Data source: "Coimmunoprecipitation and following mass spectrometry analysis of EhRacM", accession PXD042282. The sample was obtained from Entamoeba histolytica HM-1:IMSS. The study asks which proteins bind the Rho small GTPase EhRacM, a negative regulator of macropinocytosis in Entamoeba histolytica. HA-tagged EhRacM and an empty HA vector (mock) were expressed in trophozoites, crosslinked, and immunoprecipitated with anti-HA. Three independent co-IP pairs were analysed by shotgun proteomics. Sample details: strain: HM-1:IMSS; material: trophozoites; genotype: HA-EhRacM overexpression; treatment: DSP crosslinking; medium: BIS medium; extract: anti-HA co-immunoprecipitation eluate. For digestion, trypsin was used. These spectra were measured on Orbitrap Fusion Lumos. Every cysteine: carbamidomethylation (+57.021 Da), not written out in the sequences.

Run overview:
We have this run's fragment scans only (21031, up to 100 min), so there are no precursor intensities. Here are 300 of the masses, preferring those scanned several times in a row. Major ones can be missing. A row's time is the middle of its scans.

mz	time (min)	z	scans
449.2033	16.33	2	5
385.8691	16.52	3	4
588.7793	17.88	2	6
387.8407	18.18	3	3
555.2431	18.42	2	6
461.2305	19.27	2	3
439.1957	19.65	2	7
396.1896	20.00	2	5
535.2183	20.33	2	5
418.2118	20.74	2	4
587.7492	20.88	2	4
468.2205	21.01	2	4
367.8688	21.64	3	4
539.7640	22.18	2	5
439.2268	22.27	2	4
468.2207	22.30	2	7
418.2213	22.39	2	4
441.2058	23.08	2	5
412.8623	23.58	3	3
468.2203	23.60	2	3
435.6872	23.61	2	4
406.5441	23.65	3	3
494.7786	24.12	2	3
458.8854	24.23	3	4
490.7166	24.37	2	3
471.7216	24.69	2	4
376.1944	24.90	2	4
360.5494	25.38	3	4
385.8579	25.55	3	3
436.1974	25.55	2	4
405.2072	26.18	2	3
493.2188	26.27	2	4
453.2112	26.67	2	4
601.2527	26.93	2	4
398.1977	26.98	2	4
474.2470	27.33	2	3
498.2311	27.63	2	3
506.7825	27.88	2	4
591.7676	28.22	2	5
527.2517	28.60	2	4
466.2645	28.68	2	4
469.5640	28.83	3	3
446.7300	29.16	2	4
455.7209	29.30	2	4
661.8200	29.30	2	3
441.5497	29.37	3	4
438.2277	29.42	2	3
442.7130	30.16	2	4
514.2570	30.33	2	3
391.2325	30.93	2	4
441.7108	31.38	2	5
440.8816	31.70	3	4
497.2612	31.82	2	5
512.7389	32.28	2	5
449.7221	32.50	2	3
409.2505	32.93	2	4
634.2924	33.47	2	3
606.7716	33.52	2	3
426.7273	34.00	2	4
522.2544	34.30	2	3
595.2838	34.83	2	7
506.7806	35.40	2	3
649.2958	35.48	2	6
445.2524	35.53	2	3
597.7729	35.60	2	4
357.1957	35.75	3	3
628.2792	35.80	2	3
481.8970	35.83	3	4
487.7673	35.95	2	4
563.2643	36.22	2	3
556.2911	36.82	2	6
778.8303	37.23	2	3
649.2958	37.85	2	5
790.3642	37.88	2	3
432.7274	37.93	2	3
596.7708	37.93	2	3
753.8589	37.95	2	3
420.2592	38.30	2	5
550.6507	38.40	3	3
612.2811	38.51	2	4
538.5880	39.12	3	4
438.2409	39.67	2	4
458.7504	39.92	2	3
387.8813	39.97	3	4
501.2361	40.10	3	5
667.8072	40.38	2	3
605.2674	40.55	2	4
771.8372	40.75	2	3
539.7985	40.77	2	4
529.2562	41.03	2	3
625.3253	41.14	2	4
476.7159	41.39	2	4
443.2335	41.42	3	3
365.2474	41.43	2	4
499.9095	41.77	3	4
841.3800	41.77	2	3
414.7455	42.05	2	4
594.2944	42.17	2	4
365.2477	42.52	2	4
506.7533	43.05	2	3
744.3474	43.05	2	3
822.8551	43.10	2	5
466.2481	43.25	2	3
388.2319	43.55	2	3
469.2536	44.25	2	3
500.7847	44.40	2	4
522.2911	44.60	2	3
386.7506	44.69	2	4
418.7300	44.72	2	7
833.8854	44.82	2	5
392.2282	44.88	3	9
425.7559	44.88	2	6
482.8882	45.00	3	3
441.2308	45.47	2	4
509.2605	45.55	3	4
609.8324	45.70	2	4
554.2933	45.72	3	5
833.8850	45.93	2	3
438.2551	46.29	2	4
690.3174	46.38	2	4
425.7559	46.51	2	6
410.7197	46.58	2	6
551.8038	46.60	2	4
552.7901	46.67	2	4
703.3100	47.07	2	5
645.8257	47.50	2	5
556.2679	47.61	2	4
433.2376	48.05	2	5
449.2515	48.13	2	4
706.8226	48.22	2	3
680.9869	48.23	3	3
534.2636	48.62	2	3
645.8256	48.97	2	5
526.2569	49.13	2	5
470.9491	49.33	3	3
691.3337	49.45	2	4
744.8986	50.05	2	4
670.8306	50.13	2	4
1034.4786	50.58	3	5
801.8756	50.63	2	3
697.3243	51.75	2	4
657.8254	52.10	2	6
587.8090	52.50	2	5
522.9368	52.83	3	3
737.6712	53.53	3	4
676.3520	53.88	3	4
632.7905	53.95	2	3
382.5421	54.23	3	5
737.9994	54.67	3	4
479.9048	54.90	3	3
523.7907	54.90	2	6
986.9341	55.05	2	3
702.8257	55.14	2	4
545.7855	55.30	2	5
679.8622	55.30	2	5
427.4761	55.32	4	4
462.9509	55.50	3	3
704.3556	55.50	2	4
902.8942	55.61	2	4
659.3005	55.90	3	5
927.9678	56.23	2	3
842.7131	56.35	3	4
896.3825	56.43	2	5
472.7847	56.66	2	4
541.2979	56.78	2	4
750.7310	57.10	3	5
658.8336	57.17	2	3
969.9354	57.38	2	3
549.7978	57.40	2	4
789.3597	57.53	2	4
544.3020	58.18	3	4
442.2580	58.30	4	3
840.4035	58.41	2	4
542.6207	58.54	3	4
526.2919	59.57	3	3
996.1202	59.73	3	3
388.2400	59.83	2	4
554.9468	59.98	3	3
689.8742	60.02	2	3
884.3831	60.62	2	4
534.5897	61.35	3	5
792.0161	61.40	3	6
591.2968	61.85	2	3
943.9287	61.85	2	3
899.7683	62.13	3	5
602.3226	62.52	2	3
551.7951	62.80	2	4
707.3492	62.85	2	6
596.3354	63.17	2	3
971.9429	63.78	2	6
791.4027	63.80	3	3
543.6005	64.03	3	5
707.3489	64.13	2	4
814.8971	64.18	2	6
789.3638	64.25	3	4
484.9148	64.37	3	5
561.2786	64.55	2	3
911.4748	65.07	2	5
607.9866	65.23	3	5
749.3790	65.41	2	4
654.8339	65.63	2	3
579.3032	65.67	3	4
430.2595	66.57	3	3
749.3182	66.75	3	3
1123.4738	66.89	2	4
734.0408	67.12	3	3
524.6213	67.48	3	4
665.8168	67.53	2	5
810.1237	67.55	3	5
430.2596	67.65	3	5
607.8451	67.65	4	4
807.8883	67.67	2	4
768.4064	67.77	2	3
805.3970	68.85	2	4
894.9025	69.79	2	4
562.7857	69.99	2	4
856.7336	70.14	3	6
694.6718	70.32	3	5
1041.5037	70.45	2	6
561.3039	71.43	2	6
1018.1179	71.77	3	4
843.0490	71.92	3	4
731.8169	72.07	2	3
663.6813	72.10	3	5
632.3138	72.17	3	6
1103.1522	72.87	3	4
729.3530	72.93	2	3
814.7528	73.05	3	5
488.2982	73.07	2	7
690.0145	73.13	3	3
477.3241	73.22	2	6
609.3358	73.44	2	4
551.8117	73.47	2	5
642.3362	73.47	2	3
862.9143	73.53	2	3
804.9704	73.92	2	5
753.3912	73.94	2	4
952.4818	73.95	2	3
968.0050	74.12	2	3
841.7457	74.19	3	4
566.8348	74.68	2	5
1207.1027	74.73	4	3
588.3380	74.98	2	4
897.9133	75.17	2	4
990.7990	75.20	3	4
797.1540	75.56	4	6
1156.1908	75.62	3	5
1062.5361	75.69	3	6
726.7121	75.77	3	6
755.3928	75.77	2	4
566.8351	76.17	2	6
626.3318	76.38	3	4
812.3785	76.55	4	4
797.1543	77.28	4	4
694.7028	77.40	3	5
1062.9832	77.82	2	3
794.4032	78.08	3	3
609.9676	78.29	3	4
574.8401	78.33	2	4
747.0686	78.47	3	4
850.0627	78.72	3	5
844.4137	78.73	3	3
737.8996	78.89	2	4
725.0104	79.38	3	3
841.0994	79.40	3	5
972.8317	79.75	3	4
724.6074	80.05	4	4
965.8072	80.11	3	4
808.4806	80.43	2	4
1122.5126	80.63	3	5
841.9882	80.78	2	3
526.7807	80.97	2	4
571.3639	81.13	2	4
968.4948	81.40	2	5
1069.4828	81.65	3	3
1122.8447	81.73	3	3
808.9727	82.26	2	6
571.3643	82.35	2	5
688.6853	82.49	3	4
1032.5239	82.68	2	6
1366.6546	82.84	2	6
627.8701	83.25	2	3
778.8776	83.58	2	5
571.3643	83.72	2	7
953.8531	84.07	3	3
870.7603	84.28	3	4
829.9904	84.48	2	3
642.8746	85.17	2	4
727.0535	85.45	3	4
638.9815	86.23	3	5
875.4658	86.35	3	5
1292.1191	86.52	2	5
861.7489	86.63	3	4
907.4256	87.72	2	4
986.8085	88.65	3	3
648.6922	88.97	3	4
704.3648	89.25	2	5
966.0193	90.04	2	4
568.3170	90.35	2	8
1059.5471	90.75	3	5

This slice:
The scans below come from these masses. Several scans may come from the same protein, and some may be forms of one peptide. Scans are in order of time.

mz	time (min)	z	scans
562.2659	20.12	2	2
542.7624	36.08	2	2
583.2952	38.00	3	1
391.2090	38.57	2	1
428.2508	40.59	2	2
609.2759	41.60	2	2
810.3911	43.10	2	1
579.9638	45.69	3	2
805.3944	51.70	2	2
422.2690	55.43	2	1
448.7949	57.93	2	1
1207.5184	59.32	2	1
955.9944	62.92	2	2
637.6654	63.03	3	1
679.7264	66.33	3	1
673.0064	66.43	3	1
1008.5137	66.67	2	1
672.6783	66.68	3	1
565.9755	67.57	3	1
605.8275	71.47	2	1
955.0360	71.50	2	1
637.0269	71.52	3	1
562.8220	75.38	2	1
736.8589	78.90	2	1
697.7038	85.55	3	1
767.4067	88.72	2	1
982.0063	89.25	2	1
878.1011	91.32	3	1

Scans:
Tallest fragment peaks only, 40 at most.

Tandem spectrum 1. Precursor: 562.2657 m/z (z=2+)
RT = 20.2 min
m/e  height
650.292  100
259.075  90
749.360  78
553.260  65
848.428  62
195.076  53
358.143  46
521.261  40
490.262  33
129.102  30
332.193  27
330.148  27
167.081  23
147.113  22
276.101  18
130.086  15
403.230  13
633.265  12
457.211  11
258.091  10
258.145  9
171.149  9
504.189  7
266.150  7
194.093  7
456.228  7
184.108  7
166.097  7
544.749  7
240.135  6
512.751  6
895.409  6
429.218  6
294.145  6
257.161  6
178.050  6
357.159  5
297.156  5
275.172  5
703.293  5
Peptide call: QM[Oxidation]VVCSAGQK
How sure: very strong
Protein: proton-translocating NAD(P)(+) transhydrogenase (EHI_014030, A0A8U0WPM4)
Annotation: 147.113 -> y1 | 275.172 -> y2 | 332.193 -> y3 | 403.230 -> y4 | 490.262 -> y5 | 650.292 -> y6 | 749.360 -> y7 | 848.428 -> y8 | 276.101 -> b2 | 129.102 -> y1-H2O | 130.086 -> y1-NH3 | 257.161 -> y2-H2O | 258.145 -> y2-NH3 | 633.265 -> y6-NH3 | 258.091 -> b2-H2O | 259.075 -> b2-NH3 | 357.159 -> b3-H2O | 358.143 -> b3-NH3 | 456.228 -> b4-H2O | 457.211 -> b4-NH3 | 703.293 -> b6-H2O | 553.260 -> precursor-H2O++

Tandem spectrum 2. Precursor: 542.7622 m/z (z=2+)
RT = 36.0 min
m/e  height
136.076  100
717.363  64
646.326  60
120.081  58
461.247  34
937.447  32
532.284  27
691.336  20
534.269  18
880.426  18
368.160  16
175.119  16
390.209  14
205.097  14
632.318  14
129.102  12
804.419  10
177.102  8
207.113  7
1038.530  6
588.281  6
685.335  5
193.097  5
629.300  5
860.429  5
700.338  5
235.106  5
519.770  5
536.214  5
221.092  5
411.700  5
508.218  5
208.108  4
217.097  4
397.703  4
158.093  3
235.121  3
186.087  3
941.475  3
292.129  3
Peptide call: FGYANAASQR
How sure: very strong
Protein: proton-translocating NAD(P)(+) transhydrogenase (EHI_014030, A0A8U0WPM4)
Annotation: 175.119 -> y1 | 390.209 -> y3 | 461.247 -> y4 | 532.284 -> y5 | 646.326 -> y6 | 717.363 -> y7 | 880.426 -> y8 | 937.447 -> y9 | 205.097 -> b2 | 368.160 -> b3 | 158.093 -> y1-NH3 | 629.300 -> y6-NH3 | 700.338 -> y7-NH3 | 536.214 -> b5-NH3 | 177.102 -> a2 | 186.087 -> internal AN | 193.097 -> internal GY-CO | 207.113 -> internal YA-CO | 221.092 -> internal GY | 235.106 -> internal YA | 292.129 -> internal GYA | 120.081 -> immonium F | 136.076 -> immonium Y
Another precursor seems to contribute: KECGLPHISQATER [z=3] - 588.281 -> b5 | 685.335 -> b6 | 691.336 -> y6 | 804.419 -> y7 | 941.475 -> y8 | 1038.530 -> y9

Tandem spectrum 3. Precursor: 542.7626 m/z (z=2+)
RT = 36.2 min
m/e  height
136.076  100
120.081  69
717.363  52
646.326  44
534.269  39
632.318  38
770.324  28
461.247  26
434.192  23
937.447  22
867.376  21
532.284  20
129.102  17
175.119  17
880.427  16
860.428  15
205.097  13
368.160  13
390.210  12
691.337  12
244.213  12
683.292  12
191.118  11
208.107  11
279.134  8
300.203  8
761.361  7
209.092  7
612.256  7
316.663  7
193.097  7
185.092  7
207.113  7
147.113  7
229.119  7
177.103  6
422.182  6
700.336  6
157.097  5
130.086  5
The same precursor as scan 2 and at about the same time. Recurring here: scan 2's y1, y3, y4, y5, y6, y7, y8 and y9.
Peptide call: FGYANAASQR
How sure: very strong
Protein: proton-translocating NAD(P)(+) transhydrogenase (EHI_014030, A0A8U0WPM4)
Annotation: 175.119 -> y1 | 390.210 -> y3 | 461.247 -> y4 | 532.284 -> y5 | 646.326 -> y6 | 717.363 -> y7 | 880.427 -> y8 | 937.447 -> y9 | 205.097 -> b2 | 368.160 -> b3 | 700.336 -> y7-NH3 | 177.103 -> a2 | 120.081 -> immonium F | 136.076 -> immonium Y

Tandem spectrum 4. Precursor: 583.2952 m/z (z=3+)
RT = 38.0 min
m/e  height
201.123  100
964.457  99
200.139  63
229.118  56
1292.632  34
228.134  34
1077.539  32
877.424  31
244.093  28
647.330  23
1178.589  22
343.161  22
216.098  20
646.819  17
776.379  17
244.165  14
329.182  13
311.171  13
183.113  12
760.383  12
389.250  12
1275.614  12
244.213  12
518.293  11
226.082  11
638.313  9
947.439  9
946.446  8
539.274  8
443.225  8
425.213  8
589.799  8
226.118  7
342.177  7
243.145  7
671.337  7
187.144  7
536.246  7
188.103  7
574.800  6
Peptide call: VENINTLSTEEENKK
How sure: very strong
Protein: proton-translocating NAD(P)(+) transhydrogenase (EHI_014030, A0A8U0WPM4)
Annotation: 389.250 -> y3 | 518.293 -> y4 | 647.330 -> y5 | 776.379 -> y6 | 877.424 -> y7 | 964.457 -> y8 | 1077.539 -> y9 | 539.274 -> y9++ | 1178.589 -> y10 | 589.799 -> y10++ | 1292.632 -> y11 | 646.819 -> y11++ | 760.383 -> y13++ | 229.118 -> b2 | 343.161 -> b3 | 671.337 -> b6 | 946.446 -> y8-H2O | 947.439 -> y8-NH3 | 1275.614 -> y11-NH3 | 638.313 -> y11-NH3++ | 201.123 -> a2 | 188.103 -> internal NT-CO | 200.139 -> internal NI-CO | 216.098 -> internal NT | 226.082 -> internal EN-H2O | 228.134 -> internal NI | 243.145 -> internal NK | 244.093 -> internal EN | 311.171 -> internal INT-H2O | 329.182 -> internal INT | 342.177 -> internal NIN | 443.225 -> internal NINT

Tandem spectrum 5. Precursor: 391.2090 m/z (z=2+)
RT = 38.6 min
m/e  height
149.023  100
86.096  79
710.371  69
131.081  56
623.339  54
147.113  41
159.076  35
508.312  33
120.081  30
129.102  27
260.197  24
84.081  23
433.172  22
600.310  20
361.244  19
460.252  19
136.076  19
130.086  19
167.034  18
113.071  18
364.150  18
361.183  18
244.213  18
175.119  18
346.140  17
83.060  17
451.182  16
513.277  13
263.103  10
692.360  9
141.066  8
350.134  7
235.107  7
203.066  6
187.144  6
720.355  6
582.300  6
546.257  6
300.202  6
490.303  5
Peptide call: ASDFTIK
How sure: very strong
Protein: proton-translocating NAD(P)(+) transhydrogenase (EHI_014030, A0A8U0WPM4)
Annotation: 147.113 -> y1 | 260.197 -> y2 | 361.244 -> y3 | 508.312 -> y4 | 623.339 -> y5 | 710.371 -> y6 | 159.076 -> b2 | 129.102 -> y1-H2O | 130.086 -> y1-NH3 | 490.303 -> y4-H2O | 692.360 -> y6-H2O | 141.066 -> b2-H2O | 131.081 -> a2 | 203.066 -> internal SD | 235.107 -> internal DF-CO | 263.103 -> internal DF | 346.140 -> internal DFT-H2O | 350.134 -> internal SDF | 364.150 -> internal DFT | 451.182 -> internal SDFT | 84.081 -> immonium K-NH3 | 86.096 -> immonium L/I | 120.081 -> immonium F

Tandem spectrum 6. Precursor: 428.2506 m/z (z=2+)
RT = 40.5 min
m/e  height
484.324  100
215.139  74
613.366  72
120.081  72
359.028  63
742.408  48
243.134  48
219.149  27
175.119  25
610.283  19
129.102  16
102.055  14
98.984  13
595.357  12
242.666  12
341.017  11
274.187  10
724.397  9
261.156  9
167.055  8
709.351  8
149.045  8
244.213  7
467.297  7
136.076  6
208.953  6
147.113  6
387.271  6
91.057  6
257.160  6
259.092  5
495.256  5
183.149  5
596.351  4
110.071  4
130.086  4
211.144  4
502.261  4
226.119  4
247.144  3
Peptide call: LEEPIVR
How sure: very strong
Protein: proton-translocating NAD(P)(+) transhydrogenase (EHI_014030, A0A8U0WPM4)
Annotation: 175.119 -> y1 | 274.187 -> y2 | 387.271 -> y3 | 484.324 -> y4 | 242.666 -> y4++ | 613.366 -> y5 | 742.408 -> y6 | 243.134 -> b2 | 257.160 -> y2-NH3 | 467.297 -> y4-NH3 | 595.357 -> y5-H2O | 724.397 -> y6-H2O | 215.139 -> a2 | 183.149 -> internal PI-CO | 211.144 -> internal PI | 259.092 -> internal EE | 102.055 -> immonium E

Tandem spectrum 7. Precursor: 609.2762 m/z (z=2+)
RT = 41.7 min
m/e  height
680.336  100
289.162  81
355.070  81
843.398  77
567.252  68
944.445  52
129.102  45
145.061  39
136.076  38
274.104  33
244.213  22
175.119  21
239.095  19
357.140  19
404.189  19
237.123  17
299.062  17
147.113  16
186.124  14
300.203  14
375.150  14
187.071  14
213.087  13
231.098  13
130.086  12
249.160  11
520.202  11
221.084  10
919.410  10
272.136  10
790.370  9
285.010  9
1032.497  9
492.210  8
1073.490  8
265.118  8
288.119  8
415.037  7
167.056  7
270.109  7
Peptide call: SGETYLYDNR
How sure: very strong
Protein: proton-translocating NAD(P)(+) transhydrogenase (EHI_014030, A0A8U0WPM4)
Annotation: 175.119 -> y1 | 289.162 -> y2 | 404.189 -> y3 | 567.252 -> y4 | 680.336 -> y5 | 843.398 -> y6 | 944.445 -> y7 | 1073.490 -> y8 | 145.061 -> b2 | 274.104 -> b3 | 375.150 -> b4 | 272.136 -> y2-NH3 | 357.140 -> b4-H2O | 520.202 -> b5-H2O | 187.071 -> internal GE | 213.087 -> internal ET-H2O | 231.098 -> internal ET | 237.123 -> internal TY-CO | 265.118 -> internal TY | 270.109 -> internal GET-H2O | 288.119 -> internal GET | 136.076 -> immonium Y

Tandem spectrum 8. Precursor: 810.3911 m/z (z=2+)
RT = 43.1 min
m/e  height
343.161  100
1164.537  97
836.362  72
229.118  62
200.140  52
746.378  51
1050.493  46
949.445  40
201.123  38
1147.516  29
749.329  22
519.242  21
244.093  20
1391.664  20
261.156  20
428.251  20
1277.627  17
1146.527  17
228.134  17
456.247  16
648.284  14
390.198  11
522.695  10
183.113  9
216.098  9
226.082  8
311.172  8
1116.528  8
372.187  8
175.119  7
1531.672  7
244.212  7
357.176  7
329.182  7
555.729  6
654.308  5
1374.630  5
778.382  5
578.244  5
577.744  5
Relative to scan 4, the neutral mass is about 128.10 Da lighter. Recurring here: scan 4's b2 and b3. Moved by the same mass: scan 4's y3 to 261.156 (y2 here), y4 to 390.198 (y3 here), y5 to 519.242 (y4 here), y6 to 648.284 (y5 here), y7 to 749.329 (y6 here).
Peptide call: VENINTLSTEEENK
How sure: very strong
Protein: proton-translocating NAD(P)(+) transhydrogenase (EHI_014030, A0A8U0WPM4)
Annotation: 261.156 -> y2 | 390.198 -> y3 | 519.242 -> y4 | 648.284 -> y5 | 749.329 -> y6 | 836.362 -> y7 | 949.445 -> y8 | 1050.493 -> y9 | 1164.537 -> y10 | 1277.627 -> y11 | 1391.664 -> y12 | 229.118 -> b2 | 343.161 -> b3 | 456.247 -> b4 | 372.187 -> y3-H2O | 1146.527 -> y10-H2O | 1147.516 -> y10-NH3 | 1374.630 -> y12-NH3 | 654.308 -> b6-NH3 | 201.123 -> a2 | 428.251 -> a4 | 200.140 -> internal NI-CO | 216.098 -> internal NT | 226.082 -> internal EN-H2O | 228.134 -> internal NI | 244.093 -> internal EN | 311.172 -> internal INT-H2O | 329.182 -> internal INT | 357.176 -> internal ENI

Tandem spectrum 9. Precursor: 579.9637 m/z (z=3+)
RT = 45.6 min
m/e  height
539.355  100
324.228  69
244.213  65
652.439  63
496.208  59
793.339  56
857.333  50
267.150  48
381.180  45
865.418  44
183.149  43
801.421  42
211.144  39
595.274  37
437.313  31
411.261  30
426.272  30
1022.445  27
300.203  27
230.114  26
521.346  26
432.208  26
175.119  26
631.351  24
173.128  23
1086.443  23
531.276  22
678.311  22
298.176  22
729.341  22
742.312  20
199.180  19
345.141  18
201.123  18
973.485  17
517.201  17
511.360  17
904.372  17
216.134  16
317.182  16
Peptide call: KSPILITQDM[Oxidation]VDSM[Oxidation]K
How sure: very strong
Protein: proton-translocating NAD(P)(+) transhydrogenase (EHI_014030, A0A8U0WPM4)
Annotation: 381.180 -> y3 | 496.208 -> y4 | 595.274 -> y5 | 742.312 -> y6 | 857.333 -> y7 | 1086.443 -> y9 | 216.134 -> b2 | 426.272 -> b4 | 539.355 -> b5 | 652.439 -> b6 | 317.182 -> y3-CH4SO | 432.208 -> y4-CH4SO | 531.276 -> y5-CH4SO | 678.311 -> y6-CH4SO | 793.339 -> y7-CH4SO | 1022.445 -> y9-CH4SO | 521.346 -> b5-H2O | 511.360 -> a5 | 298.176 -> internal SPI | 324.228 -> internal PIL | 345.141 -> internal TQD | 411.261 -> internal SPIL | 437.313 -> internal PILI

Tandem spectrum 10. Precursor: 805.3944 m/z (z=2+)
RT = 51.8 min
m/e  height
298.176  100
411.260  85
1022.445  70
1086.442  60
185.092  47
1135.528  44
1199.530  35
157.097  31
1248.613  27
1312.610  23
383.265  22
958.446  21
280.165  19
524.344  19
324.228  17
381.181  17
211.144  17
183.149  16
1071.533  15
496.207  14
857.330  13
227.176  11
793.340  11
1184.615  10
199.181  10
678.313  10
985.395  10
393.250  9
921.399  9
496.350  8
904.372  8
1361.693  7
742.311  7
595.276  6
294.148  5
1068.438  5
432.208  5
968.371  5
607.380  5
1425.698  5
Against scan 9, the neutral mass is about 128.10 Da lighter. Shared peaks include that scan's y3, y4, y5, y6, y7 and y9. Moved by the same mass: scan 9's b4 to 298.176 (b3 here), b5 to 411.260 (b4 here), b6 to 524.344 (b5 here).
Peptide call: SPILITQDM[Oxidation]VDSM[Oxidation]K
How sure: very strong
Protein: proton-translocating NAD(P)(+) transhydrogenase (EHI_014030, A0A8U0WPM4)
Annotation: 294.148 -> y2 | 381.181 -> y3 | 496.207 -> y4 | 595.276 -> y5 | 742.311 -> y6 | 857.330 -> y7 | 985.395 -> y8 | 1086.442 -> y9 | 1199.530 -> y10 | 1312.610 -> y11 | 1425.698 -> y12 | 185.092 -> b2 | 298.176 -> b3 | 411.260 -> b4 | 524.344 -> b5 | 432.208 -> y4-CH4SO | 678.313 -> y6-CH4SO | 793.340 -> y7-CH4SO | 921.399 -> y8-CH4SO | 968.371 -> y8-NH3 | 1022.445 -> y9-CH4SO | 1068.438 -> y9-H2O | 1135.528 -> y10-CH4SO | 1248.613 -> y11-CH4SO | 1361.693 -> y12-CH4SO | 280.165 -> b3-H2O | 393.250 -> b4-H2O | 607.380 -> b6-H2O | 157.097 -> a2 | 383.265 -> a4 | 496.350 -> a5 | 183.149 -> internal PI-CO | 199.181 -> internal IL-CO | 211.144 -> internal PI | 227.176 -> internal IL | 324.228 -> internal PIL

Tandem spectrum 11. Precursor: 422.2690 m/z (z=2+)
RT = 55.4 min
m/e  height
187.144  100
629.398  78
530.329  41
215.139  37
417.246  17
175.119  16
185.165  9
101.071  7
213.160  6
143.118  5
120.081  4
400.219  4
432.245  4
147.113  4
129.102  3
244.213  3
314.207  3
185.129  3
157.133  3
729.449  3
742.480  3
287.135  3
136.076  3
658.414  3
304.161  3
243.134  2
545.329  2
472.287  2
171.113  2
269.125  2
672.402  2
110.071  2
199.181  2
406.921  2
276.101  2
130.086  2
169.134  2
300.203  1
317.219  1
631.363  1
Peptide call: TLVILER
How sure: very strong
Protein: Dolichyl-diphosphooligosaccharide--protein glycosyltransferase 48 kDa subunit (EHI_069430, C4LWN1)
Annotation: 175.119 -> y1 | 304.161 -> y2 | 417.246 -> y3 | 530.329 -> y4 | 629.398 -> y5 | 742.480 -> y6 | 215.139 -> b2 | 314.207 -> b3 | 287.135 -> y2-NH3 | 400.219 -> y3-NH3 | 187.144 -> a2 | 185.165 -> internal LV-CO | 213.160 -> internal LV | 243.134 -> internal LE

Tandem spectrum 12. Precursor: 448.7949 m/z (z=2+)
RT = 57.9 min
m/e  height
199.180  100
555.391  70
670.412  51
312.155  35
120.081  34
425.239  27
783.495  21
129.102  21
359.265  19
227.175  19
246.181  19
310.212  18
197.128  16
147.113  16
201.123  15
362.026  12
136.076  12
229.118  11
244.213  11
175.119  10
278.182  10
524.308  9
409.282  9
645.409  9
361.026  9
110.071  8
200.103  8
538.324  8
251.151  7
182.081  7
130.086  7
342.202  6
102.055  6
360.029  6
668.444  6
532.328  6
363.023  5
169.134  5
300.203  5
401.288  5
Peptide call: LLDPVIVK
How sure: very strong
Protein: Dolichyl-diphosphooligosaccharide--protein glycosyltransferase 48 kDa subunit (EHI_069430, C4LWN1)
Annotation: 147.113 -> y1 | 246.181 -> y2 | 359.265 -> y3 | 555.391 -> y5 | 670.412 -> y6 | 783.495 -> y7 | 227.175 -> b2 | 342.202 -> b3 | 538.324 -> b5 | 129.102 -> y1-H2O | 130.086 -> y1-NH3 | 199.180 -> a2 | 169.134 -> internal PV-CO | 197.128 -> internal PV | 201.123 -> internal LD-CO | 229.118 -> internal LD | 310.212 -> internal PVI | 312.155 -> internal DPV | 409.282 -> internal PVIV | 425.239 -> internal LDPV

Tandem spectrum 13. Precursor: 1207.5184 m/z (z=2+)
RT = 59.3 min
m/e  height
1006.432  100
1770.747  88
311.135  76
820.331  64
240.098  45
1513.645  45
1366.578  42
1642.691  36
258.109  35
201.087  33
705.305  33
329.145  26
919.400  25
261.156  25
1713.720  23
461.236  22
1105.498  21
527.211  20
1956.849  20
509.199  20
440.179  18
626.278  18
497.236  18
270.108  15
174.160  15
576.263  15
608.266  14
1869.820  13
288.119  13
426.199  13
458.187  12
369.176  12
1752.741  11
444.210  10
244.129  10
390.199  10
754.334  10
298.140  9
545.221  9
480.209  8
Peptide call: EQAESVGAEFCTVSVDEDAENK
How sure: very strong
Protein: proton-translocating NAD(P)(+) transhydrogenase (EHI_014030, A0A8U0WPM4)
Annotation: 261.156 -> y2 | 390.199 -> y3 | 461.236 -> y4 | 576.263 -> y5 | 705.305 -> y6 | 820.331 -> y7 | 919.400 -> y8 | 1006.432 -> y9 | 1105.498 -> y10 | 1366.578 -> y12 | 1513.645 -> y13 | 1642.691 -> y14 | 1713.720 -> y15 | 1770.747 -> y16 | 1869.820 -> y17 | 1956.849 -> y18 | 258.109 -> b2 | 329.145 -> b3 | 458.187 -> b4 | 545.221 -> b5 | 244.129 -> y2-NH3 | 444.210 -> y4-NH3 | 1752.741 -> y16-H2O | 240.098 -> b2-H2O | 311.135 -> b3-H2O | 440.179 -> b4-H2O | 527.211 -> b5-H2O | 626.278 -> b6-H2O | 754.334 -> b8-H2O | 201.087 -> internal AE | 270.108 -> internal AES-H2O | 288.119 -> internal AES

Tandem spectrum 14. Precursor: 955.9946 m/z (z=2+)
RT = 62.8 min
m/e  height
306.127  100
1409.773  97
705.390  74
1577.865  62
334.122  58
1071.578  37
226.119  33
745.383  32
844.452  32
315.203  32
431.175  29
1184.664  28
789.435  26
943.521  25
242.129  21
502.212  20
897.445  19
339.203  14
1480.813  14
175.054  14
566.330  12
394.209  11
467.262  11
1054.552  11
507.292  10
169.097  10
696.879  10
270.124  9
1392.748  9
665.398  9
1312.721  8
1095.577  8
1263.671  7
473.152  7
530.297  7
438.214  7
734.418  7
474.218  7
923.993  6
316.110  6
Peptide call: M[Oxidation]WPAPQIQVVSQNTPAK
How sure: very strong
Protein: proton-translocating NAD(P)(+) transhydrogenase (EHI_014030, A0A8U0WPM4)
Annotation: 315.203 -> y3 | 530.297 -> y5 | 745.383 -> y7 | 844.452 -> y8 | 943.521 -> y9 | 1071.578 -> y10 | 1184.664 -> y11 | 1312.721 -> y12 | 1409.773 -> y13 | 705.390 -> y13++ | 1480.813 -> y14 | 1577.865 -> y15 | 789.435 -> y15++ | 334.122 -> b2 | 431.175 -> b3 | 502.212 -> b4 | 1054.552 -> y10-NH3 | 1392.748 -> y13-NH3 | 696.879 -> y13-NH3++ | 270.124 -> b2-CH4SO | 316.110 -> b2-H2O | 438.214 -> b4-CH4SO | 306.127 -> a2 | 474.218 -> a4 | 923.993 -> precursor-CH4SO++ | 169.097 -> internal PA | 226.119 -> internal PQ | 339.203 -> internal PQI | 394.209 -> internal PAPQ | 467.262 -> internal PQIQ | 507.292 -> internal PAPQI | 566.330 -> internal PQIQV | 665.398 -> internal PQIQVV

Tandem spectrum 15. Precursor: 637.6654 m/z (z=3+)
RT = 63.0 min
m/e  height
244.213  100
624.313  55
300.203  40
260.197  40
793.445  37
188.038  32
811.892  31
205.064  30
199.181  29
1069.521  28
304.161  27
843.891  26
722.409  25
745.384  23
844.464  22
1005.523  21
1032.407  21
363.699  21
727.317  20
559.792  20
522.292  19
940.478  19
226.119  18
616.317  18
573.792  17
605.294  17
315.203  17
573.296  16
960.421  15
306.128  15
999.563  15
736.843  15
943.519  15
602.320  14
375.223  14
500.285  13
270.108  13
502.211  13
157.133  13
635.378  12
Same neutral mass as scan 14, at another charge and at about the same time. The peaks in common include that scan's b4, y3, y7 and y9.
Peptide call: M[Oxidation]WPAPQIQVVSQNTPAK
How sure: strong
Protein: proton-translocating NAD(P)(+) transhydrogenase (EHI_014030, A0A8U0WPM4)
Annotation: 315.203 -> y3 | 745.384 -> y7 | 943.519 -> y9 | 502.211 -> b4 | 727.317 -> b6 | 306.128 -> a2
Another precursor seems to contribute: GM[Oxidation]EM[Oxidation]ASLFDLK [z=2] - 205.064 -> b2 | 260.197 -> y2 | 375.223 -> y3 | 522.292 -> y4 | 635.378 -> y5 | 722.409 -> y6 | 793.445 -> y7 | 940.478 -> y8 | 1069.521 -> y9

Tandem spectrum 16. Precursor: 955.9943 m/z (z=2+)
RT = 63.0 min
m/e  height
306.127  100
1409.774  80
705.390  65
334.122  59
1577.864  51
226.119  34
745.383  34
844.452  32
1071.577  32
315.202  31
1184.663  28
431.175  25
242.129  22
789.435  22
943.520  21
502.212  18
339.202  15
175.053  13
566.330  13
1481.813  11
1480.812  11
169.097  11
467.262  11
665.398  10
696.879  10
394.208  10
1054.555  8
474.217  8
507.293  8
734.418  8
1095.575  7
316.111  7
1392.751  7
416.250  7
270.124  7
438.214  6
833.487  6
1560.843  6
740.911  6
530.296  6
Same neutral mass as scan 15, in a different charge state and at about the same time. Recurring here: that scan's b4, y3, y7 and y9.
Peptide call: M[Oxidation]WPAPQIQVVSQNTPAK
How sure: very strong
Protein: proton-translocating NAD(P)(+) transhydrogenase (EHI_014030, A0A8U0WPM4)
Annotation: 315.202 -> y3 | 416.250 -> y4 | 530.296 -> y5 | 745.383 -> y7 | 844.452 -> y8 | 943.520 -> y9 | 1071.577 -> y10 | 1184.663 -> y11 | 1409.774 -> y13 | 705.390 -> y13++ | 1480.812 -> y14 | 740.911 -> y14++ | 1577.864 -> y15 | 789.435 -> y15++ | 334.122 -> b2 | 431.175 -> b3 | 502.212 -> b4 | 1054.555 -> y10-NH3 | 1392.751 -> y13-NH3 | 696.879 -> y13-NH3++ | 1560.843 -> y15-NH3 | 270.124 -> b2-CH4SO | 316.111 -> b2-H2O | 438.214 -> b4-CH4SO | 306.127 -> a2 | 474.217 -> a4 | 169.097 -> internal PA | 226.119 -> internal PQ | 339.202 -> internal PQI | 394.208 -> internal PAPQ | 467.262 -> internal PQIQ | 507.293 -> internal PAPQI | 566.330 -> internal PQIQV | 665.398 -> internal PQIQVV | 1481.813 -> y14 isotope

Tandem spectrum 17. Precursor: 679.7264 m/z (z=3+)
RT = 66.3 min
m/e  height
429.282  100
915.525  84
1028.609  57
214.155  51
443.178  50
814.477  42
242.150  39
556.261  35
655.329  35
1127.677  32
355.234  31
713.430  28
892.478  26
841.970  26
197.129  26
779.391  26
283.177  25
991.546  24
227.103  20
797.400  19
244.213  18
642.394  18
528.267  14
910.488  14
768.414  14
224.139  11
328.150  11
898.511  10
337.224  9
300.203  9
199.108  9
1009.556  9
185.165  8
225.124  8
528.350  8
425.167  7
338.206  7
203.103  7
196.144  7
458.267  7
Peptide call: QLLPETDIVITTANVPGKK
How sure: very strong
Protein: proton-translocating NAD(P)(+) transhydrogenase (EHI_014030, A0A8U0WPM4)
Annotation: 429.282 -> y4 | 528.350 -> y5 | 642.394 -> y6 | 713.430 -> y7 | 814.477 -> y8 | 915.525 -> y9 | 458.267 -> y9++ | 1028.609 -> y10 | 1127.677 -> y11 | 841.970 -> y16++ | 898.511 -> y17++ | 242.150 -> b2 | 355.234 -> b3 | 797.400 -> b7 | 910.488 -> b8 | 1009.556 -> b9 | 224.139 -> b2-H2O | 225.124 -> b2-NH3 | 337.224 -> b3-H2O | 338.206 -> b3-NH3 | 779.391 -> b7-H2O | 892.478 -> b8-H2O | 991.546 -> b9-H2O | 214.155 -> a2 | 197.129 -> internal VP | 199.108 -> internal PE-CO | 203.103 -> internal TT | 227.103 -> internal PE | 283.177 -> internal PGK | 328.150 -> internal PET | 443.178 -> internal PETD | 556.261 -> internal PETDI | 655.329 -> internal PETDIV

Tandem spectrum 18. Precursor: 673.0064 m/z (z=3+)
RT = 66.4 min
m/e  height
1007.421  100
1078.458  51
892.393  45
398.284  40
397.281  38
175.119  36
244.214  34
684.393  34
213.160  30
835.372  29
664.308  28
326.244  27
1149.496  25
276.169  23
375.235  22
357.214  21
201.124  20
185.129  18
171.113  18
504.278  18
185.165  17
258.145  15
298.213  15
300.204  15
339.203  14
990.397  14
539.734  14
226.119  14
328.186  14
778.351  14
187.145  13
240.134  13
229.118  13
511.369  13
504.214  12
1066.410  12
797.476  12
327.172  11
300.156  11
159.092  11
Peptide call: IGSVIVDLAAAN[Deamidated]GGNCEVTR
How sure: very strong
Protein: proton-translocating NAD(P)(+) transhydrogenase (EHI_014030, A0A8U0WPM4)
Annotation: 175.119 -> y1 | 276.169 -> y2 | 375.235 -> y3 | 504.278 -> y4 | 664.308 -> y5 | 778.351 -> y6 | 835.372 -> y7 | 892.393 -> y8 | 1007.421 -> y9 | 504.214 -> y9++ | 1078.458 -> y10 | 539.734 -> y10++ | 1149.496 -> y11 | 171.113 -> b2 | 258.145 -> b3 | 357.214 -> b4 | 684.393 -> b7 | 797.476 -> b8 | 990.397 -> y9-NH3 | 240.134 -> b3-H2O | 339.203 -> b4-H2O | 185.129 -> internal LA | 185.165 -> internal VI-CO | 201.124 -> internal VT | 213.160 -> internal VI | 229.118 -> internal DL | 300.156 -> internal DLA | 328.186 -> internal IVD

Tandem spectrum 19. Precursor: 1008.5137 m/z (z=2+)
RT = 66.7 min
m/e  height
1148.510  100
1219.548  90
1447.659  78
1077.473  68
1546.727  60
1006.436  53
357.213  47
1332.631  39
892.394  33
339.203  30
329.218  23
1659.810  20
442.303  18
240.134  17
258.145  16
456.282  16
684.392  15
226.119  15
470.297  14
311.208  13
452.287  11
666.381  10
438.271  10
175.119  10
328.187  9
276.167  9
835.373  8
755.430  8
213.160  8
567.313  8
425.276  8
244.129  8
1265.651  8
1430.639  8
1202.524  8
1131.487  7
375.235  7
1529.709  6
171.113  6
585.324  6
Compared with scan 18, this peptide measures about 0.98 Da lighter. The peaks in common include that scan's b3, b4, b7, y1, y2, y3, y7 and y8. Shifted by that mass: that scan's y9 to 1006.436, y10 to 1077.473, y11 to 1148.510.
Peptide call: IGSVIVDLAAANGGNCEVTR
How sure: very strong
Protein: proton-translocating NAD(P)(+) transhydrogenase (EHI_014030, A0A8U0WPM4)
Annotation: 175.119 -> y1 | 276.167 -> y2 | 375.235 -> y3 | 835.373 -> y7 | 892.394 -> y8 | 1006.436 -> y9 | 1077.473 -> y10 | 1148.510 -> y11 | 1219.548 -> y12 | 1332.631 -> y13 | 1447.659 -> y14 | 1546.727 -> y15 | 1659.810 -> y16 | 171.113 -> b2 | 258.145 -> b3 | 357.213 -> b4 | 470.297 -> b5 | 684.392 -> b7 | 1131.487 -> y11-NH3 | 1202.524 -> y12-NH3 | 1430.639 -> y14-NH3 | 1529.709 -> y15-NH3 | 240.134 -> b3-H2O | 339.203 -> b4-H2O | 452.287 -> b5-H2O | 666.381 -> b7-H2O | 329.218 -> a4 | 442.303 -> a5 | 213.160 -> internal VI | 226.119 -> internal GSV-H2O | 244.129 -> internal GSV | 328.187 -> internal IVD

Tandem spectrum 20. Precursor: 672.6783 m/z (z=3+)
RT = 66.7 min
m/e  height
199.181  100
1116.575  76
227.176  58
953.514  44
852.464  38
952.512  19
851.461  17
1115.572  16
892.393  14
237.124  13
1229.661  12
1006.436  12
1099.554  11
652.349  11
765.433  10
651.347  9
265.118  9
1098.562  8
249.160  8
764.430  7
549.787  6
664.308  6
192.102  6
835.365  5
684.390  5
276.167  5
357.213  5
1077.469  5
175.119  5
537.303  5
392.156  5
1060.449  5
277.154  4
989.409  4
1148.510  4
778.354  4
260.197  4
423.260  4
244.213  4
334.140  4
The same neutral mass as scan 19, at another charge and at about the same time. The peaks in common include scan 19's b7, y1, y2, y7, y8, y9, y10 and y11.
Peptide call: IGSVIVDLAAANGGNCEVTR
How sure: strong
Protein: proton-translocating NAD(P)(+) transhydrogenase (EHI_014030, A0A8U0WPM4)
Annotation: 175.119 -> y1 | 276.167 -> y2 | 664.308 -> y5 | 778.354 -> y6 | 835.365 -> y7 | 892.393 -> y8 | 1006.436 -> y9 | 1077.469 -> y10 | 1148.510 -> y11 | 357.213 -> b4 | 684.390 -> b7 | 989.409 -> y9-NH3 | 1060.449 -> y10-NH3

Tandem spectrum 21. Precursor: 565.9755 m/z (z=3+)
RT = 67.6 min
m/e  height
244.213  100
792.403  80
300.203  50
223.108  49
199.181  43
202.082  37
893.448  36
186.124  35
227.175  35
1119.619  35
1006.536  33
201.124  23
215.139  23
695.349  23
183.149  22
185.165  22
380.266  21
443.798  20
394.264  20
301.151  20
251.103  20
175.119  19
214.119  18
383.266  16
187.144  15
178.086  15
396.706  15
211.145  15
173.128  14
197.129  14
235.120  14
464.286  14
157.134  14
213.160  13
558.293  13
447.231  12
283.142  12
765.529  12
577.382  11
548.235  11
Peptide call: YSNVILLTPHYTFK
How sure: very strong
Protein: Dolichyl-diphosphooligosaccharide--protein glycosyltransferase 48 kDa subunit (EHI_069430, C4LWN1)
Annotation: 558.293 -> y4 | 695.349 -> y5 | 792.403 -> y6 | 396.706 -> y6++ | 893.448 -> y7 | 447.231 -> y7++ | 1006.536 -> y8 | 1119.619 -> y9 | 251.103 -> b2 | 223.108 -> a2 | 283.142 -> internal SNV-H2O | 301.151 -> internal SNV

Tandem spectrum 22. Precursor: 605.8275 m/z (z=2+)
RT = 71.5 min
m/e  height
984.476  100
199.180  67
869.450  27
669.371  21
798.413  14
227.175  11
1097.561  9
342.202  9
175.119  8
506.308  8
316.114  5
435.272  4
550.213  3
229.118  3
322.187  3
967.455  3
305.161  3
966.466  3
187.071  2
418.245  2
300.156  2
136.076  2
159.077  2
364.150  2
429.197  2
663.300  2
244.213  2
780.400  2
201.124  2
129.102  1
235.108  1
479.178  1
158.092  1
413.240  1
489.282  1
Peptide call: LIDAEYALFR
How sure: very strong
Protein: proton-translocating NAD(P)(+) transhydrogenase (EHI_014030, A0A8U0WPM4)
Annotation: 175.119 -> y1 | 322.187 -> y2 | 435.272 -> y3 | 506.308 -> y4 | 669.371 -> y5 | 798.413 -> y6 | 869.450 -> y7 | 984.476 -> y8 | 1097.561 -> y9 | 227.175 -> b2 | 342.202 -> b3 | 413.240 -> b4 | 158.092 -> y1-NH3 | 305.161 -> y2-NH3 | 418.245 -> y3-NH3 | 489.282 -> y4-NH3 | 780.400 -> y6-H2O | 966.466 -> y8-H2O | 967.455 -> y8-NH3 | 199.180 -> a2 | 159.077 -> internal DA-CO | 187.071 -> internal DA | 201.124 -> internal ID-CO | 229.118 -> internal ID | 235.108 -> internal YA | 300.156 -> internal IDA | 316.114 -> internal DAE | 364.150 -> internal AEY | 429.197 -> internal IDAE | 479.178 -> internal DAEY | 136.076 -> immonium Y

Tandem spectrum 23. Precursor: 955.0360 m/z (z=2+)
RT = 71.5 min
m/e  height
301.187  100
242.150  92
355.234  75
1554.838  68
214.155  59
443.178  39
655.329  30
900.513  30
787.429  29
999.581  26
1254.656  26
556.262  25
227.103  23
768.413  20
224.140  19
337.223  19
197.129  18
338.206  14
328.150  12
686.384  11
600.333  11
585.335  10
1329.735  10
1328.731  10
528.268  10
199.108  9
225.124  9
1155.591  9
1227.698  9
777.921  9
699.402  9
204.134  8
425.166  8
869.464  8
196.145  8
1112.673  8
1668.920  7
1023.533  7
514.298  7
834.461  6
Compared with scan 17, the neutral mass is about 128.10 Da lighter. Shared peaks include scan 17's b2 and b3. Shifted by that mass: scan 17's y4 to 301.187 (y3 here), y6 to 514.298 (y5 here), y7 to 585.335 (y6 here), y8 to 686.384 (y7 here), y9 to 787.429 (y8 here).
Peptide call: QLLPETDIVITTANVPGK
How sure: very strong
Protein: proton-translocating NAD(P)(+) transhydrogenase (EHI_014030, A0A8U0WPM4)
Annotation: 204.134 -> y2 | 301.187 -> y3 | 514.298 -> y5 | 585.335 -> y6 | 686.384 -> y7 | 787.429 -> y8 | 900.513 -> y9 | 999.581 -> y10 | 1112.673 -> y11 | 1227.698 -> y12 | 1328.731 -> y13 | 1554.838 -> y15 | 777.921 -> y15++ | 834.461 -> y16++ | 242.150 -> b2 | 355.234 -> b3 | 224.140 -> b2-H2O | 225.124 -> b2-NH3 | 337.223 -> b3-H2O | 338.206 -> b3-NH3 | 214.155 -> a2 | 197.129 -> internal VP | 199.108 -> internal PE-CO | 227.103 -> internal PE | 328.150 -> internal PET | 443.178 -> internal PETD | 556.262 -> internal PETDI | 655.329 -> internal PETDIV | 1329.735 -> y13 isotope

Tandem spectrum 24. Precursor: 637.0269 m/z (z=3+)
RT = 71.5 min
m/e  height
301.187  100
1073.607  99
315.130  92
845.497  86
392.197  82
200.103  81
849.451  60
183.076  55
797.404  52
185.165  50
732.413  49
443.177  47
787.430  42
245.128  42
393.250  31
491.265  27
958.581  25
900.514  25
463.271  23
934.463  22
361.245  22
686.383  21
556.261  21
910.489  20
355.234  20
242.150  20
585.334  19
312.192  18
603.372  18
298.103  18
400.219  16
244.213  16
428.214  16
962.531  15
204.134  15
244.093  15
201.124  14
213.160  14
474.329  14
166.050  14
Same neutral mass as scan 23, at another charge and at about the same time. Shared peaks include that scan's b2, b3, y2, y3, y6, y7, y8 and y9.
Peptide call: QLLPETDIVITTANVPGK
How sure: very strong
Protein: proton-translocating NAD(P)(+) transhydrogenase (EHI_014030, A0A8U0WPM4)
Annotation: 204.134 -> y2 | 301.187 -> y3 | 585.334 -> y6 | 686.383 -> y7 | 787.430 -> y8 | 900.514 -> y9 | 242.150 -> b2 | 355.234 -> b3 | 797.404 -> b7 | 910.489 -> b8 | 443.177 -> internal PETD | 556.261 -> internal PETDI

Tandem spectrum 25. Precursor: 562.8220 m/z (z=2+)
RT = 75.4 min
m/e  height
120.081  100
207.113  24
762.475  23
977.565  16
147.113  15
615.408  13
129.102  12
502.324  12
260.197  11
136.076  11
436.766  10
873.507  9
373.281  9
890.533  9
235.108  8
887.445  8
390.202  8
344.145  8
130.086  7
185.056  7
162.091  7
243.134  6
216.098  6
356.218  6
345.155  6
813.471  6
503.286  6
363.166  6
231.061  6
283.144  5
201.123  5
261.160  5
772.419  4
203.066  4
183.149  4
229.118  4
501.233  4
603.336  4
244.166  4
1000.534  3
Peptide call: FSQFIELLK
How sure: very strong
Protein: Dolichyl-diphosphooligosaccharide--protein glycosyltransferase 48 kDa subunit (EHI_069430, C4LWN1)
Annotation: 147.113 -> y1 | 260.197 -> y2 | 373.281 -> y3 | 502.324 -> y4 | 615.408 -> y5 | 762.475 -> y6 | 890.533 -> y7 | 977.565 -> y8 | 235.108 -> b2 | 363.166 -> b3 | 129.102 -> y1-H2O | 130.086 -> y1-NH3 | 873.507 -> y7-NH3 | 436.766 -> y7-H2O++ | 345.155 -> b3-H2O | 207.113 -> a2 | 216.098 -> internal SQ | 243.134 -> internal IE | 261.160 -> internal FI | 356.218 -> internal IEL | 390.202 -> internal FIE | 503.286 -> internal FIEL | 120.081 -> immonium F

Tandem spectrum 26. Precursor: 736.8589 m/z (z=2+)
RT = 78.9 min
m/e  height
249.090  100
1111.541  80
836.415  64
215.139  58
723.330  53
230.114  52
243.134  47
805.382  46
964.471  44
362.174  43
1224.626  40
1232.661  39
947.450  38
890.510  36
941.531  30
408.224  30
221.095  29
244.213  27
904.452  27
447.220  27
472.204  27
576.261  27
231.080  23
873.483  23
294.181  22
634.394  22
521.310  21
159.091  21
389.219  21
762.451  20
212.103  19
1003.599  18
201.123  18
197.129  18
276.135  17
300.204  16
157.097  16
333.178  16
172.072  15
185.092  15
Peptide call: M[Oxidation]TLFQLFENGEK
How sure: very strong
Protein: Dolichyl-diphosphooligosaccharide--protein glycosyltransferase 48 kDa subunit (EHI_069430, C4LWN1)
Annotation: 333.178 -> y3 | 447.220 -> y4 | 576.261 -> y5 | 723.330 -> y6 | 836.415 -> y7 | 964.471 -> y8 | 1111.541 -> y9 | 1224.626 -> y10 | 249.090 -> b2 | 362.174 -> b3 | 947.450 -> y8-NH3 | 185.092 -> b2-CH4SO | 231.080 -> b2-H2O | 221.095 -> a2 | 172.072 -> internal NG | 197.129 -> internal TL-H2O | 215.139 -> internal TL | 276.135 -> internal FQ | 389.219 -> internal LFQ

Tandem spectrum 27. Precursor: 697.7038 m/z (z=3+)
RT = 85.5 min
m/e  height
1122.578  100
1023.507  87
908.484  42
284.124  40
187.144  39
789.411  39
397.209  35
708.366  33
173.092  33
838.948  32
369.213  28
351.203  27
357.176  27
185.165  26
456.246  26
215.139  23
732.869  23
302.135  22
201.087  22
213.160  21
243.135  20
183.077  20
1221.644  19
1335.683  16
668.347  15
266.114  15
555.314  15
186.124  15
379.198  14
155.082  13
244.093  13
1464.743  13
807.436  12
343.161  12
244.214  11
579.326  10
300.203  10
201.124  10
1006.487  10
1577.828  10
Peptide call: EATIVLENVVDTVEEFRK
How sure: very strong
Protein: Nuclear pore protein, putative (EHI_179400, C4M9Y0)
Annotation: 579.326 -> y4 | 708.366 -> y5 | 807.436 -> y6 | 908.484 -> y7 | 1023.507 -> y8 | 1122.578 -> y9 | 1221.644 -> y10 | 1335.683 -> y11 | 668.347 -> y11++ | 1464.743 -> y12 | 732.869 -> y12++ | 1577.828 -> y13 | 789.411 -> y13++ | 838.948 -> y14++ | 201.087 -> b2 | 302.135 -> b3 | 1006.487 -> y8-NH3 | 183.077 -> b2-H2O | 284.124 -> b3-H2O | 397.209 -> b4-H2O | 173.092 -> a2 | 185.165 -> internal IV-CO | 187.144 -> internal TI-CO | 201.124 -> internal TV | 213.160 -> internal IV | 215.139 -> internal TI | 243.135 -> internal LE | 244.093 -> internal EN | 343.161 -> internal ENV | 357.176 -> internal LEN | 456.246 -> internal VLEN

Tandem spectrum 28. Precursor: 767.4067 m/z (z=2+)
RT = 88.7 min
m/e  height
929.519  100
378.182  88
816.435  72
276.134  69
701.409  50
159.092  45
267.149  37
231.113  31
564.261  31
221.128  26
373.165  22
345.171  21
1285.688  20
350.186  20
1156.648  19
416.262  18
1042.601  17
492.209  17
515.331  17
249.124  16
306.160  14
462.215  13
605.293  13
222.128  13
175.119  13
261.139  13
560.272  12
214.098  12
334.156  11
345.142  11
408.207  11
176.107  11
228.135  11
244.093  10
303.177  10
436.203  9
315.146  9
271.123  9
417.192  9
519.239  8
Peptide call: FTENIIDWVLQR
How sure: very strong
Protein: Dolichyl-diphosphooligosaccharide--protein glycosyltransferase 48 kDa subunit (EHI_069430, C4LWN1)
Annotation: 175.119 -> y1 | 303.177 -> y2 | 416.262 -> y3 | 515.331 -> y4 | 701.409 -> y5 | 816.435 -> y6 | 929.519 -> y7 | 1042.601 -> y8 | 1156.648 -> y9 | 1285.688 -> y10 | 249.124 -> b2 | 492.209 -> b4 | 605.293 -> b5 | 231.113 -> b2-H2O | 221.128 -> a2 | 228.135 -> internal NI | 244.093 -> internal EN | 345.142 -> internal TEN | 159.092 -> immonium W

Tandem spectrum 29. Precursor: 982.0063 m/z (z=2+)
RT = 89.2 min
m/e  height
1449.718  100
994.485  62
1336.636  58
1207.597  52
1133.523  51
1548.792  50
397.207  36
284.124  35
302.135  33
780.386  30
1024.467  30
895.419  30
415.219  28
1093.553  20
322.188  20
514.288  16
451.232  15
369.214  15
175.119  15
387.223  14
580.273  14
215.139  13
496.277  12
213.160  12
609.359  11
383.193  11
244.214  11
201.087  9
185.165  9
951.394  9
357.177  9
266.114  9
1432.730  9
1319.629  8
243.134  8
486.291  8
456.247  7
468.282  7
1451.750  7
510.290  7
Against scan 27, the neutral mass is about 128.09 Da lighter. Shared peaks include scan 27's b2 and b3. Shifted by that mass: that scan's y4 to 451.232 (y3 here), y5 to 580.273 (y4 here), y7 to 780.386 (y6 here), y8 to 895.419 (y7 here), y9 to 994.485 (y8 here).
Peptide call: EATIVLENVVDTVEEFR
How sure: very strong
Protein: Nuclear pore protein, putative (EHI_179400, C4M9Y0)
Annotation: 175.119 -> y1 | 322.188 -> y2 | 451.232 -> y3 | 580.273 -> y4 | 780.386 -> y6 | 895.419 -> y7 | 994.485 -> y8 | 1093.553 -> y9 | 1207.597 -> y10 | 1336.636 -> y11 | 1449.718 -> y12 | 1548.792 -> y13 | 201.087 -> b2 | 302.135 -> b3 | 415.219 -> b4 | 514.288 -> b5 | 284.124 -> b3-H2O | 397.207 -> b4-H2O | 496.277 -> b5-H2O | 609.359 -> b6-H2O | 387.223 -> a4 | 486.291 -> a5 | 185.165 -> internal IV-CO | 213.160 -> internal IV | 215.139 -> internal TI | 243.134 -> internal LE | 357.177 -> internal LEN | 456.247 -> internal VLEN

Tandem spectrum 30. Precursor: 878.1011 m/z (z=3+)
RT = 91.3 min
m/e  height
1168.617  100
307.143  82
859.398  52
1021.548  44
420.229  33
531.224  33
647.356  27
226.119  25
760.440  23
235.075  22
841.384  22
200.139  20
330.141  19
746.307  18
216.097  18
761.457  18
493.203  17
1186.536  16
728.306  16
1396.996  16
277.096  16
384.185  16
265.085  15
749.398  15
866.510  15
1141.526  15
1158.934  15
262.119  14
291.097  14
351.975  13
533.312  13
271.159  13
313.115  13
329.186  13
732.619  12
Peptide call: M[Oxidation]SPQASQLYSQNIFNFLNLICK
How sure: very strong
Protein: proton-translocating NAD(P)(+) transhydrogenase (EHI_014030, A0A8U0WPM4)
Annotation: 307.143 -> y2 | 420.229 -> y3 | 533.312 -> y4 | 647.356 -> y5 | 760.440 -> y6 | 1021.548 -> y8 | 1168.617 -> y9 | 235.075 -> b2 | 531.224 -> b5 | 746.307 -> b7 | 859.398 -> b8 | 728.306 -> b7-H2O | 841.384 -> b8-H2O | 216.097 -> internal SQ | 226.119 -> internal PQ | 262.119 -> internal FN | 330.141 -> internal SQN | 384.185 -> internal SPQA | 493.203 -> internal YSQN

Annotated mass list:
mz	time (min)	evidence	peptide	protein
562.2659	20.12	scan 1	QM[Oxidation]VVCSAGQK	proton-translocating NAD(P)(+) transhydrogenase (A0A8U0WPM4)
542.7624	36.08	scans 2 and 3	FGYANAASQR	proton-translocating NAD(P)(+) transhydrogenase (A0A8U0WPM4)
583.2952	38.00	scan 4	VENINTLSTEEENKK	proton-translocating NAD(P)(+) transhydrogenase (A0A8U0WPM4)
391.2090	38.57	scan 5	ASDFTIK	proton-translocating NAD(P)(+) transhydrogenase (A0A8U0WPM4)
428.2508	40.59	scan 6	LEEPIVR	proton-translocating NAD(P)(+) transhydrogenase (A0A8U0WPM4)
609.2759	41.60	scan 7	SGETYLYDNR	proton-translocating NAD(P)(+) transhydrogenase (A0A8U0WPM4)
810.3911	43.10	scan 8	VENINTLSTEEENK	proton-translocating NAD(P)(+) transhydrogenase (A0A8U0WPM4)
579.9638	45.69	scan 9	KSPILITQDM[Oxidation]VDSM[Oxidation]K	proton-translocating NAD(P)(+) transhydrogenase (A0A8U0WPM4)
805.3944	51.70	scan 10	SPILITQDM[Oxidation]VDSM[Oxidation]K	proton-translocating NAD(P)(+) transhydrogenase (A0A8U0WPM4)
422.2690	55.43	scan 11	TLVILER	Dolichyl-diphosphooligosaccharide--protein glycosyltransferase 48 kDa subunit (C4LWN1)
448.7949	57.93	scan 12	LLDPVIVK	Dolichyl-diphosphooligosaccharide--protein glycosyltransferase 48 kDa subunit (C4LWN1)
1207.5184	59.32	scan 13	EQAESVGAEFCTVSVDEDAENK	proton-translocating NAD(P)(+) transhydrogenase (A0A8U0WPM4)
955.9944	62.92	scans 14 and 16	M[Oxidation]WPAPQIQVVSQNTPAK	proton-translocating NAD(P)(+) transhydrogenase (A0A8U0WPM4)
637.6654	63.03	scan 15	M[Oxidation]WPAPQIQVVSQNTPAK	proton-translocating NAD(P)(+) transhydrogenase (A0A8U0WPM4)
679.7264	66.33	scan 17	QLLPETDIVITTANVPGKK	proton-translocating NAD(P)(+) transhydrogenase (A0A8U0WPM4)
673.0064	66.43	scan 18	IGSVIVDLAAAN[Deamidated]GGNCEVTR	proton-translocating NAD(P)(+) transhydrogenase (A0A8U0WPM4)
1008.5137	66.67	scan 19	IGSVIVDLAAANGGNCEVTR	proton-translocating NAD(P)(+) transhydrogenase (A0A8U0WPM4)
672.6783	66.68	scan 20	IGSVIVDLAAANGGNCEVTR	proton-translocating NAD(P)(+) transhydrogenase (A0A8U0WPM4)
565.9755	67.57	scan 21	YSNVILLTPHYTFK	Dolichyl-diphosphooligosaccharide--protein glycosyltransferase 48 kDa subunit (C4LWN1)
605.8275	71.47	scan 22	LIDAEYALFR	proton-translocating NAD(P)(+) transhydrogenase (A0A8U0WPM4)
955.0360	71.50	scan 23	QLLPETDIVITTANVPGK	proton-translocating NAD(P)(+) transhydrogenase (A0A8U0WPM4)
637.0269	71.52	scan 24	QLLPETDIVITTANVPGK	proton-translocating NAD(P)(+) transhydrogenase (A0A8U0WPM4)
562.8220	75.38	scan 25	FSQFIELLK	Dolichyl-diphosphooligosaccharide--protein glycosyltransferase 48 kDa subunit (C4LWN1)
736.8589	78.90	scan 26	M[Oxidation]TLFQLFENGEK	Dolichyl-diphosphooligosaccharide--protein glycosyltransferase 48 kDa subunit (C4LWN1)
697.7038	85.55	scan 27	EATIVLENVVDTVEEFRK	Nuclear pore protein, putative (C4M9Y0)
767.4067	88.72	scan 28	FTENIIDWVLQR	Dolichyl-diphosphooligosaccharide--protein glycosyltransferase 48 kDa subunit (C4LWN1)
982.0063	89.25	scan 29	EATIVLENVVDTVEEFR	Nuclear pore protein, putative (C4M9Y0)
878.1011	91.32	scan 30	M[Oxidation]SPQASQLYSQNIFNFLNLICK	proton-translocating NAD(P)(+) transhydrogenase (A0A8U0WPM4)

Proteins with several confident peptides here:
- Scans 1, 2, 3, 4, 5, 6, 7, 8, 9, 10, 13, 14, 15, 16, 17, 18, 19, 20, 22, 23, 24 and 30: 16 peptides of proton-translocating NAD(P)(+) transhydrogenase (EHI_014030, A0A8U0WPM4). These scans cover residues 767-871, 884-905, 907-947 and 949-963 of its 1083 residues.
- Scans 11, 12, 21, 25, 26 and 28: 6 peptides of Dolichyl-diphosphooligosaccharide--protein glycosyltransferase 48 kDa subunit (EHI_069430, C4LWN1). These scans cover residues 17-23, 30-38, 50-61, 63-76, 245-256 and 316-323 of its 416 residues.
- Scans 27 and 29: 2 peptides of Nuclear pore protein, putative (EHI_179400, C4M9Y0). These scans cover residues 250-267 of its 350 residues.